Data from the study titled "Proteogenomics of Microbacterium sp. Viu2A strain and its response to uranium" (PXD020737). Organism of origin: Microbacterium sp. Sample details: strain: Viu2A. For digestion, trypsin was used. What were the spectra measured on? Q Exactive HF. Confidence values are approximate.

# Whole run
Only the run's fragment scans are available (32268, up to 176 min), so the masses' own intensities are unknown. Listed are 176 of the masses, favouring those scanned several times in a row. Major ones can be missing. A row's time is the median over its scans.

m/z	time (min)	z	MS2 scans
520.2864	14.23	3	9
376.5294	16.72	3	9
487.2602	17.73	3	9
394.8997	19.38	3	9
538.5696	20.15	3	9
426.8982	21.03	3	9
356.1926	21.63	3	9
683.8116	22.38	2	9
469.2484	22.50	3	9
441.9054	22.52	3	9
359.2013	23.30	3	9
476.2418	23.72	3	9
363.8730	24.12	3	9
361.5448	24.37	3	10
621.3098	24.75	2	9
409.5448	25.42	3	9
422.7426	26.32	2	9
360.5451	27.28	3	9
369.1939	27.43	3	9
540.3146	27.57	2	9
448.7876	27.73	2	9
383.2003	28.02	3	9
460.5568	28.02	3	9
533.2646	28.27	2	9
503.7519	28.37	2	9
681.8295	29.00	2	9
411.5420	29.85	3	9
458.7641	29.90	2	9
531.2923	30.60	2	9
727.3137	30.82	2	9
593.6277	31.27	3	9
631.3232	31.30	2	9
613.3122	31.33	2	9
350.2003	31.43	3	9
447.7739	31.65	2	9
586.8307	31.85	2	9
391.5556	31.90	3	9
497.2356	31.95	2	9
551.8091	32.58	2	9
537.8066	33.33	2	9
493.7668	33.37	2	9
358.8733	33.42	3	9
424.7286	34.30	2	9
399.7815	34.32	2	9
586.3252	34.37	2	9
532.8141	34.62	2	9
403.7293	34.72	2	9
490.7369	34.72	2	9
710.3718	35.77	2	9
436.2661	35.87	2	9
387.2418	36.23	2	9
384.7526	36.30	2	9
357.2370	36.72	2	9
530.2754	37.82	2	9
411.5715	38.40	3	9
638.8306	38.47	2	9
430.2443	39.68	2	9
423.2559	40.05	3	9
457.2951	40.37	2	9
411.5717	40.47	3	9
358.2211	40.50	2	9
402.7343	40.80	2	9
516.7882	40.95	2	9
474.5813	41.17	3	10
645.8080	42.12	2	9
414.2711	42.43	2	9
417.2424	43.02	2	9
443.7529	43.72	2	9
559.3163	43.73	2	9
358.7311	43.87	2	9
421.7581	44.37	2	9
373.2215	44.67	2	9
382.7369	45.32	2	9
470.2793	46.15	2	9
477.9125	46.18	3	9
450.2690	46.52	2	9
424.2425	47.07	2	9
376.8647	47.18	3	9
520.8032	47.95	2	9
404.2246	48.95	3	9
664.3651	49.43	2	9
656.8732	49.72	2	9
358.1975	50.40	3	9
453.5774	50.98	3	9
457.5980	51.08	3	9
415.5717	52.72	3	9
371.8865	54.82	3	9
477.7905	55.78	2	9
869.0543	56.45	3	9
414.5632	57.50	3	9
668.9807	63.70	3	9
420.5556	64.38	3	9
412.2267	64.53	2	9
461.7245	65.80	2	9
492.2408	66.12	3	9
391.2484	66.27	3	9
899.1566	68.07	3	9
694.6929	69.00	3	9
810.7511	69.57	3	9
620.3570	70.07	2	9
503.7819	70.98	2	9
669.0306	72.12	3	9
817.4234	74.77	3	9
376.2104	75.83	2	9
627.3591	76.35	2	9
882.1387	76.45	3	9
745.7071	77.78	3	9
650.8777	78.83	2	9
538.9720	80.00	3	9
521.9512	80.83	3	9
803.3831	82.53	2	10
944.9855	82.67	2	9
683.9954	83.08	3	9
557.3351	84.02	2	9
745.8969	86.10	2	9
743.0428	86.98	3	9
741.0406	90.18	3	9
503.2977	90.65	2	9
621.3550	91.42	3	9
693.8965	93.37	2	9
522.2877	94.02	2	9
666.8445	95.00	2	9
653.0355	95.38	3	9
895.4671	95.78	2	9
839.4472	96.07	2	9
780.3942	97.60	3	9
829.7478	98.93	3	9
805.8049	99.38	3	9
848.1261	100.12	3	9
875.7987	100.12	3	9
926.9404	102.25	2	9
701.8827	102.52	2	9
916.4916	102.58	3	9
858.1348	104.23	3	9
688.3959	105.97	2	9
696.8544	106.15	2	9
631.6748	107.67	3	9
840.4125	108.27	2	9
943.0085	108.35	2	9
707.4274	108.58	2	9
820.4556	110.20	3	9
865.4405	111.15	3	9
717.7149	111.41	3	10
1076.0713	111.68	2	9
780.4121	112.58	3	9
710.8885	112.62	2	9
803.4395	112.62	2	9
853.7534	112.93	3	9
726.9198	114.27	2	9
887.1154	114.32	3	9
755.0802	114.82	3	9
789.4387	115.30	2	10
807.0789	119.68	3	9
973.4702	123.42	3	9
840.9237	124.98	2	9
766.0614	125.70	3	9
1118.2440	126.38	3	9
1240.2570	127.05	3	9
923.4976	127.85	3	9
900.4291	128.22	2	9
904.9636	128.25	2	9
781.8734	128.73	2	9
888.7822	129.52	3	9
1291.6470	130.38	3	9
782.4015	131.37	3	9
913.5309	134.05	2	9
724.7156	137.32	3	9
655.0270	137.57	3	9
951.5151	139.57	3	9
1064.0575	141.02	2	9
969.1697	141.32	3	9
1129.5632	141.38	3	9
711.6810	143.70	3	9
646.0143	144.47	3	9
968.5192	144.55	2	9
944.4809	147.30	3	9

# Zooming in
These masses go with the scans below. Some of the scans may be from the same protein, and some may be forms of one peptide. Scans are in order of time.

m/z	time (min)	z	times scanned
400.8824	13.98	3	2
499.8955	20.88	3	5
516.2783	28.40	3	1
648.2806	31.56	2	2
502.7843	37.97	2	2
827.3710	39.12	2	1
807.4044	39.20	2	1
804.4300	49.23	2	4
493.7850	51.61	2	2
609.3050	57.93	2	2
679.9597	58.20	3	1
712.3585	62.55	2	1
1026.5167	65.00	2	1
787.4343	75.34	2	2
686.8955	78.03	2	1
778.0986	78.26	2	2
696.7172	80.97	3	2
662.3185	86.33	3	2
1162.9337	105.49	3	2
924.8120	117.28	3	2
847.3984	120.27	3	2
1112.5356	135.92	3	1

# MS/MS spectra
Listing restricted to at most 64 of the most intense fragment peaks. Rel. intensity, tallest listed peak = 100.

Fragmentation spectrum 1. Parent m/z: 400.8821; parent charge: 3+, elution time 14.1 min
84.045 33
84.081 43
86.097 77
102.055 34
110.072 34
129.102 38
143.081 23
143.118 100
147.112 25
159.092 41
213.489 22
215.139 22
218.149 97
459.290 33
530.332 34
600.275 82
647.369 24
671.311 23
Marked peaks:
84.045	immonium E-H2O
84.081	immonium K-NH3
102.055	immonium E
129.102	y1-H2O
147.112	y1
218.149	y2
459.290	y5
530.332	y6
600.275	b6
671.311	b7
Best candidate: ARADGEAAAAVAK
Conf.: strong, 90%
Could also be: nothing close
Source protein: Flotillin (MLI01_29580, A0A4Y4BDU8, Microbacterium maritypicum)

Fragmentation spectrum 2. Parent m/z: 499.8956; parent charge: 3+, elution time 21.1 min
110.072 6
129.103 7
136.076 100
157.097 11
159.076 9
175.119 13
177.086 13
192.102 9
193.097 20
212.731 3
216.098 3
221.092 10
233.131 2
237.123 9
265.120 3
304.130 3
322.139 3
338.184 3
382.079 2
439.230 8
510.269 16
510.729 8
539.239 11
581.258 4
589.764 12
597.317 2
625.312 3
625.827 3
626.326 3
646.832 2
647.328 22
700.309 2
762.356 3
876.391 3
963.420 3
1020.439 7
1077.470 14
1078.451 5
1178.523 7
Marked peaks:
110.072	immonium H
129.103	a2
136.076	immonium Y
157.097	b2
159.076	TG internal
175.119	y1
193.097	GY-CO internal
216.098	TGG internal
221.092	GY internal
237.123	YT-CO internal
265.120	YT internal
304.130	GYT-H2O internal
322.139	GYT internal
338.184	y2
439.230	y3
510.269	y4
510.729	y9(2+)
539.239	y10(2+)
581.258	y11-NH3(2+)
589.764	y11(2+)
647.328	y5
762.356	y6
876.391	y7
963.420	y8
1020.439	y9
1077.470	y10
1178.523	y11
Best candidate: VGYTGGSNDHATYR
Conf.: very strong, 99%
Could also be: nothing close
Source protein: Peptide-methionine (S)-S-oxide reductase MsrA (msrA, A0ACD4B5A0, Microbacterium maritypicum)

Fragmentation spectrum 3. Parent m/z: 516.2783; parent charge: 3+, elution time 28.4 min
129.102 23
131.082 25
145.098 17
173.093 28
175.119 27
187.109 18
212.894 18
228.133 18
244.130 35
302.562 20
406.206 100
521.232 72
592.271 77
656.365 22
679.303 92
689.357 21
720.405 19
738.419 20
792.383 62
Marked peaks:
145.098	TA-CO internal
173.093	TA internal
175.119	y1
228.133	VQ internal
406.206	y4
521.232	y5
592.271	y6
656.365	b6
679.303	y7
738.419	b7-NH3
792.383	y8
Best candidate: QKVQTAVLSADGSSR
Conf.: very strong, 99%
Could also be: nothing close
Source protein: Flotillin (MLI01_29580, A0A4Y4BDU8, Microbacterium maritypicum)

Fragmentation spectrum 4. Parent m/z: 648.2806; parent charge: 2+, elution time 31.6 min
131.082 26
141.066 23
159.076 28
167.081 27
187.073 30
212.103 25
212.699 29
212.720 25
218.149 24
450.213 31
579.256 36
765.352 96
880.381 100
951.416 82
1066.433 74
Marked peaks:
131.082	a2
141.066	b2-H2O
159.076	b2
187.073	AD internal
212.103	b3-H2O
450.213	y4
579.256	y5
765.352	y7
880.381	y8
951.416	y9
1066.433	y10
Best candidate: ASADADSVEGSMR
Conf.: very strong, 99%
Could also be: nothing close
Source protein: Guanylate kinase (gmk, A0ACD4BBA9, Microbacterium maritypicum)

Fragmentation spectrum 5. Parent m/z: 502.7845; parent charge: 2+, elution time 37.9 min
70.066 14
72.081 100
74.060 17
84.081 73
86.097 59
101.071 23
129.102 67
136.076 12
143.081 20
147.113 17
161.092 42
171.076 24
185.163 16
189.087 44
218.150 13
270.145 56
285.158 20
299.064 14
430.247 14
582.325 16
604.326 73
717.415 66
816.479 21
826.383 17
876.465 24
Marked peaks:
72.081	immonium V
74.060	a1
84.081	immonium K-NH3
86.097	immonium L/I
129.102	y1-H2O
147.113	y1
161.092	a2
171.076	b2-H2O
189.087	b2
218.150	y2
270.145	b3-H2O
604.326	y6
717.415	y7
816.479	y8
Best candidate: TSVLAESVAK
Conf.: very strong, 99%
Could also be: nothing close
Source protein: Uncharacterized protein (NMQ05_11275, A0ACD4B225, Microbacterium maritypicum)

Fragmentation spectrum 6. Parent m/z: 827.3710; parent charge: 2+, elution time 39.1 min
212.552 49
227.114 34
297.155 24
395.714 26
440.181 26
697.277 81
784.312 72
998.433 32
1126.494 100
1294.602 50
Marked peaks:
227.114	y2
297.155	PAGA internal
440.181	b5-NH3
697.277	y6
784.312	y7
998.433	y9
1126.494	y11
1294.602	y13
Best candidate: STGNPAGATISPDEEHA
Conf.: strong, 90%
Could also be: nothing close
Source protein: Putative pre-16S rRNA nuclease (MLI01_19110, A0A4Y4B5U9, Microbacterium maritypicum)

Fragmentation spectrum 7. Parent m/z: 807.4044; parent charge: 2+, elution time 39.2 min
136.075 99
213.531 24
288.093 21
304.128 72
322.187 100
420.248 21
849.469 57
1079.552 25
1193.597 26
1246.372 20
Marked peaks:
136.075	immonium Y
304.128	b3-H2O
420.248	y4
849.469	y9
1079.552	y11
1193.597	y12
Best candidate: GTYVNTETGTAVATTK
Conf.: strong, 90%
Could also be: nothing close
Source protein: Transglutaminase domain-containing protein (F6W70_12120, A0AAD3ZY76, Microbacterium maritypicum)

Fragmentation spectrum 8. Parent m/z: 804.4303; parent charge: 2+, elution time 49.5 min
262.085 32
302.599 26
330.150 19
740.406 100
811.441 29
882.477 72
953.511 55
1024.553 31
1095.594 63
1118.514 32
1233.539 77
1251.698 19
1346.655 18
Marked peaks:
740.406	y7
811.441	y8
882.477	y9
953.511	y10
1024.553	y11
1095.594	y12
1251.698	y14
Best candidate: GIGEGVAAAAAPAPAQTR
Conf.: strong, 90%
Could also be: nothing close
Source protein: Flotillin (MLI01_29580, A0A4Y4BDU8, Microbacterium maritypicum)

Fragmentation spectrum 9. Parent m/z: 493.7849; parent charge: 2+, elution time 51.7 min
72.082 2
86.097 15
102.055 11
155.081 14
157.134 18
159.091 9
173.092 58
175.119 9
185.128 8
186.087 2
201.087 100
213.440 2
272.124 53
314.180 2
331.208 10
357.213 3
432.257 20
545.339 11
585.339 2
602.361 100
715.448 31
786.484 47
Marked peaks:
72.082	immonium V
86.097	immonium L/I
102.055	immonium E
157.134	AL-CO internal
173.092	a2
175.119	y1
185.128	AL internal
201.087	b2
272.124	b3
314.180	y3-NH3
331.208	y3
432.257	y4
545.339	y5
585.339	y6-NH3
602.361	y6
715.448	y7
786.484	y8
Best candidate: AEALGLTGVR
Conf.: very strong, 99%
Could also be: nothing close
Source protein: Isoleucine--tRNA ligase (ileS, A0ACD4BAE7, Microbacterium maritypicum)

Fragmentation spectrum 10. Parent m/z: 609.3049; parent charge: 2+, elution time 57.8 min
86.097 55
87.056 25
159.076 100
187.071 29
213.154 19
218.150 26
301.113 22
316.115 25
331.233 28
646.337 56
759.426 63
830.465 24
Marked peaks:
86.097	immonium L/I
87.056	immonium N
159.076	a2
187.071	b2
218.150	y2
301.113	b3
316.115	DEA internal
331.233	y3
646.337	y6
759.426	y7
830.465	y8
Best candidate: DANSALDEAIAK
Conf.: very strong, 99%
Could also be: nothing close
Source protein: Uncharacterized protein (NMQ05_11275, A0ACD4B225, Microbacterium maritypicum)

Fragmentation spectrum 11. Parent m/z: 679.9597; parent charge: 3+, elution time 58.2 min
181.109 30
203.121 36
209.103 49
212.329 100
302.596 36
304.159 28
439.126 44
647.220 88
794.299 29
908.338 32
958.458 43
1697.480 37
Marked peaks:
181.109	a2
209.103	b2
439.126	C[+57.0215]DY internal
647.220	b5
794.299	b6
908.338	b7
958.458	y7
Best candidate: AHC[+57.0215]DYFNATDEEYFKK
Conf.: strong, 90%
Could also be: nothing close
Source protein: Extracellular solute-binding protein (F6W70_02285, A0AAD3X520, Microbacterium maritypicum)

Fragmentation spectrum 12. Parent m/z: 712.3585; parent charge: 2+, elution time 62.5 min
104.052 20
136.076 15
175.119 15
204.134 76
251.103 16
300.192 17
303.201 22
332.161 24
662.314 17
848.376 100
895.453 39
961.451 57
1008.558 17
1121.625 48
Marked peaks:
136.076	immonium Y
175.119	y1
251.103	b2
300.192	SVL internal
332.161	b3-H2O
662.314	y6
848.376	y8
961.451	y9
Best candidate: YSVLLGEGTAEER
Conf.: strong, 90%
Could also be: nothing close
Source protein: Ribosome small subunit-dependent GTPase A (rsgA, A0ACD4B227, Microbacterium maritypicum)

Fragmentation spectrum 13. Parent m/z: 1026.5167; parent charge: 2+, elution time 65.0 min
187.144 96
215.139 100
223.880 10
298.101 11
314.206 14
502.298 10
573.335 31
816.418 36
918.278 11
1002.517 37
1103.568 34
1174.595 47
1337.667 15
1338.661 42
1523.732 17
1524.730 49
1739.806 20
Marked peaks:
187.144	a2
215.139	b2
314.206	b3
502.298	y4
573.335	y5
816.418	y7
1002.517	y9
1103.568	y10
1174.595	y11
1337.667	y12
1523.732	y14
Best candidate: TIVSQGEYATSVNEAQNLK
Conf.: very strong, 99%
Could also be: nothing close
Source protein: ABC transporter substrate-binding protein (NMQ05_16545, A0ACD4B5D9, Microbacterium maritypicum)

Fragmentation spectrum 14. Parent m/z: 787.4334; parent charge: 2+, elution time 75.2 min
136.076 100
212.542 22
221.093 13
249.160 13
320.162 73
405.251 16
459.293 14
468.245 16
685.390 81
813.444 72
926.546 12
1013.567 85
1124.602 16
Marked peaks:
136.076	immonium Y
221.093	GY internal
320.162	b3
459.293	y4
468.245	PEIQ internal
685.390	y6
813.444	y8
926.546	y9
1013.567	y10
1124.602	y11-NH3
Best candidate: VGYIQSLGAPEIQAK
Conf.: strong, 90%
Could also be: nothing close
Source protein: Flotillin (MLI01_29580, A0A4Y4BDU8, Microbacterium maritypicum)

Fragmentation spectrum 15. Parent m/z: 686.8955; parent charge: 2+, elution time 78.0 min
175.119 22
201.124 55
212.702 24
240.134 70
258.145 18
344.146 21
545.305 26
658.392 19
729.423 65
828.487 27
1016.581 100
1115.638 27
Marked peaks:
175.119	y1
201.124	TV internal
240.134	b3-H2O
258.145	b3
545.305	y5
658.392	y6
729.423	y7
828.487	b9
1016.581	y10
1115.638	y11
Best candidate: ASVVSTVALAEVAR
Conf.: strong, 90%
Could also be: nothing close
Source protein: Ribonuclease III (rnc, A0ACD4B1G0, Microbacterium maritypicum)

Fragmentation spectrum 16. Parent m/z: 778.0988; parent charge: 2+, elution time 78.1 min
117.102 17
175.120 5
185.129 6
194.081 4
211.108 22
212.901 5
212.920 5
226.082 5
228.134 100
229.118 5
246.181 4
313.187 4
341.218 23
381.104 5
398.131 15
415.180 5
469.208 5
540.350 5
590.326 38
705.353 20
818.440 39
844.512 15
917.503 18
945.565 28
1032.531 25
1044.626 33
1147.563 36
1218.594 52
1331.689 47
Marked peaks: nothing assigned
Best candidate: not identified

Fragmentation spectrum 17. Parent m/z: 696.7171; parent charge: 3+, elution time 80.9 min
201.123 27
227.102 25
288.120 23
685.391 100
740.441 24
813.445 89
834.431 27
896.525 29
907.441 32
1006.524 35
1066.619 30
Against scan 14, this peptide measures about 514.28 Da heavier. Shared peaks include that scan's y6 and y8. Moved by the same mass: that scan's b3 to 834.431 (b8 here).
Marked peaks:
201.123	y2-NH3
227.102	PE internal
685.391	y6
813.445	y8
834.431	b8
Best candidate: GITDKVGYIQSLGAPEIQAK
Conf.: weak, 60%
Could also be: nothing close
Source protein: Flotillin (MLI01_29580, A0A4Y4BDU8, Microbacterium maritypicum), if the peptide is right

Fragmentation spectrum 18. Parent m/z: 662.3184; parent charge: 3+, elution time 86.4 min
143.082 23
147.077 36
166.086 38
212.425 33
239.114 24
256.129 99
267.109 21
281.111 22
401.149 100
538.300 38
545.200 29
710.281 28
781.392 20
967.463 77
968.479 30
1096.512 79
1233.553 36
Marked peaks:
147.077	a2
239.114	TH internal
256.129	b3-H2O
267.109	HE internal
538.300	y4
781.392	y6
967.463	y7
1096.512	y8
1233.553	y9
Best candidate: SSVLTYTHEWQDYVTR
Conf.: strong, 90%
Could also be: nothing close
Source protein: Isoleucine--tRNA ligase (ileS, A0ACD4BAE7, Microbacterium maritypicum)

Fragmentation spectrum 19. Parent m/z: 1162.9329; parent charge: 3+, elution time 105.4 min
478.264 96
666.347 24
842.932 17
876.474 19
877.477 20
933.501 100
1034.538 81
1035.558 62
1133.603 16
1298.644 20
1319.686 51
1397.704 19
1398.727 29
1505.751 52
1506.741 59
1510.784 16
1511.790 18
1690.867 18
Marked peaks:
478.264	y4
666.347	y6
876.474	y8
877.477	y8 13C
933.501	y9
1034.538	y10
1133.603	y11
1298.644	b11
1319.686	y13
1397.704	b12
1505.751	y15
1510.784	b13
1511.790	b13 13C
Best candidate: LAIQC[+57.0215]AIDRQEVLDTAALGEGEVTGPITSPAYK
Conf.: strong, 90%
Could also be: nothing close
Source protein: ABC transporter substrate-binding protein (NMQ05_16545, A0ACD4B5D9, Microbacterium maritypicum)

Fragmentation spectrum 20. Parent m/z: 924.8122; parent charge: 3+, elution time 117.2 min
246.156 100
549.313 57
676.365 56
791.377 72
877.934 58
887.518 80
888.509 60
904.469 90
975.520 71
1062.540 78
Marked peaks:
246.156	y2
549.313	b5
676.365	y6
791.377	y7
887.518	b8
904.469	y8
975.520	y9
1062.540	y10
Best candidate: AIVHQPQILVFDDSFSALDLTTDAR
Conf.: strong, 90%
Could also be: nothing close
Source protein: ABC transporter ATP-binding protein (PWF71_15410, A0AAJ5VAH2, Microbacterium maritypicum)

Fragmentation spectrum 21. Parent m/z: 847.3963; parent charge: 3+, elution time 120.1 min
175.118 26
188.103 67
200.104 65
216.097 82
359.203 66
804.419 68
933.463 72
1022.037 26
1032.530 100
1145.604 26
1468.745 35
Marked peaks:
175.118	y1
188.103	a2
216.097	b2
359.203	y3
804.419	y8
933.463	y9
1032.530	y10
1145.604	y11
1468.745	y14
Best candidate: NTFTDFVSC[+57.0215]GEHLVESGVTTPSR
Conf.: strong, 90%
Could also be: nothing close
Source protein: S9 family peptidase (PWF71_09785, A0AAJ5SJN0, Microbacterium maritypicum)

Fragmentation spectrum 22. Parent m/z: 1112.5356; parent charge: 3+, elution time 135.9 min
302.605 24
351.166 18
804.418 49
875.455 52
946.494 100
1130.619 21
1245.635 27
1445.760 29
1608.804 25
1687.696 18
Marked peaks:
804.418	y8
875.455	y9
946.494	y10
1130.619	y12
1245.635	y13
1445.760	y15
1608.804	y16
Best candidate: EGVTFADGSTFGSEDVKYSLDAIAAEATAAVSR
Conf.: weak, 60%
Could also be: nothing close
Source protein: ABC transporter substrate-binding protein (NMQ05_16545, A0ACD4B5D9, Microbacterium maritypicum), if the peptide is right

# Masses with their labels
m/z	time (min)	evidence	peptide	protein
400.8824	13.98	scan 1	ARADGEAAAAVAK	Flotillin (A0A4Y4BDU8)
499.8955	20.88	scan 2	VGYTGGSNDHATYR	msrA
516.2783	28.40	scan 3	QKVQTAVLSADGSSR	Flotillin (A0A4Y4BDU8)
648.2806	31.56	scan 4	ASADADSVEGSMR	gmk
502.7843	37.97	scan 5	TSVLAESVAK	Uncharacterized protein (A0ACD4B225)
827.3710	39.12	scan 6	STGNPAGATISPDEEHA	Putative pre-16S rRNA nuclease (A0A4Y4B5U9)
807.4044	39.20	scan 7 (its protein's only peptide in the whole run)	GTYVNTETGTAVATTK	Transglutaminase domain-containing protein (A0AAD3ZY76) (rests on one peptide)
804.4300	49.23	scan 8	GIGEGVAAAAAPAPAQTR	Flotillin (A0A4Y4BDU8)
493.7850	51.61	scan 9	AEALGLTGVR	ileS
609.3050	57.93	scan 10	DANSALDEAIAK	Uncharacterized protein (A0ACD4B225)
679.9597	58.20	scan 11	AHC[+57.0215]DYFNATDEEYFKK	Extracellular solute-binding protein (A0AAD3X520)
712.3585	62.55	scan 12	YSVLLGEGTAEER	rsgA
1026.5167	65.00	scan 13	TIVSQGEYATSVNEAQNLK	ABC transporter substrate-binding protein (A0ACD4B5D9)
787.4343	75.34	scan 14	VGYIQSLGAPEIQAK	Flotillin (A0A4Y4BDU8)
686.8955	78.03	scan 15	ASVVSTVALAEVAR	rnc
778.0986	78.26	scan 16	not assigned	-
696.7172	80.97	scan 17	GITDKVGYIQSLGAPEIQAK (uncertain)	Flotillin (A0A4Y4BDU8), if the peptide is right
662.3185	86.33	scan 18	SSVLTYTHEWQDYVTR	ileS
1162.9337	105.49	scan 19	LAIQC[+57.0215]AIDRQEVLDTAALGEGEVTGPITSPAYK	ABC transporter substrate-binding protein (A0ACD4B5D9)
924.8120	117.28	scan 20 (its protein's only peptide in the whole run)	AIVHQPQILVFDDSFSALDLTTDAR	ABC transporter ATP-binding protein (A0AAJ5VAH2) (rests on one peptide)
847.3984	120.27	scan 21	NTFTDFVSC[+57.0215]GEHLVESGVTTPSR	S9 family peptidase (A0AAJ5SJN0)
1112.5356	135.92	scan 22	EGVTFADGSTFGSEDVKYSLDAIAAEATAAVSR (uncertain)	ABC transporter substrate-binding protein (A0ACD4B5D9), if the peptide is right

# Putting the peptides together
- Scans 1, 3, 8 and 14: 4 peptides of Flotillin (MLI01_29580, A0A4Y4BDU8, Microbacterium maritypicum). These scans cover residues 51-65, 207-221, 356-368 and 499-516 of its 534 residues. Scan 17 may belong here too.
- Scans 5 and 10: 2 peptides of Uncharacterized protein (NMQ05_11275, A0ACD4B225, Microbacterium maritypicum). These scans cover residues 113-122 and 289-300 of its 442 residues.
- Scans 9 and 18: 2 peptides of Isoleucine--tRNA ligase (ileS, A0ACD4BAE7, Microbacterium maritypicum). These scans cover residues 132-147 and 230-239 of its 1129 residues.
- Scans 13 and 19: 2 peptides of ABC transporter substrate-binding protein (NMQ05_16545, A0ACD4B5D9, Microbacterium maritypicum). These scans cover residues 296-328 and 361-379 of its 515 residues. Scan 22 may belong here too.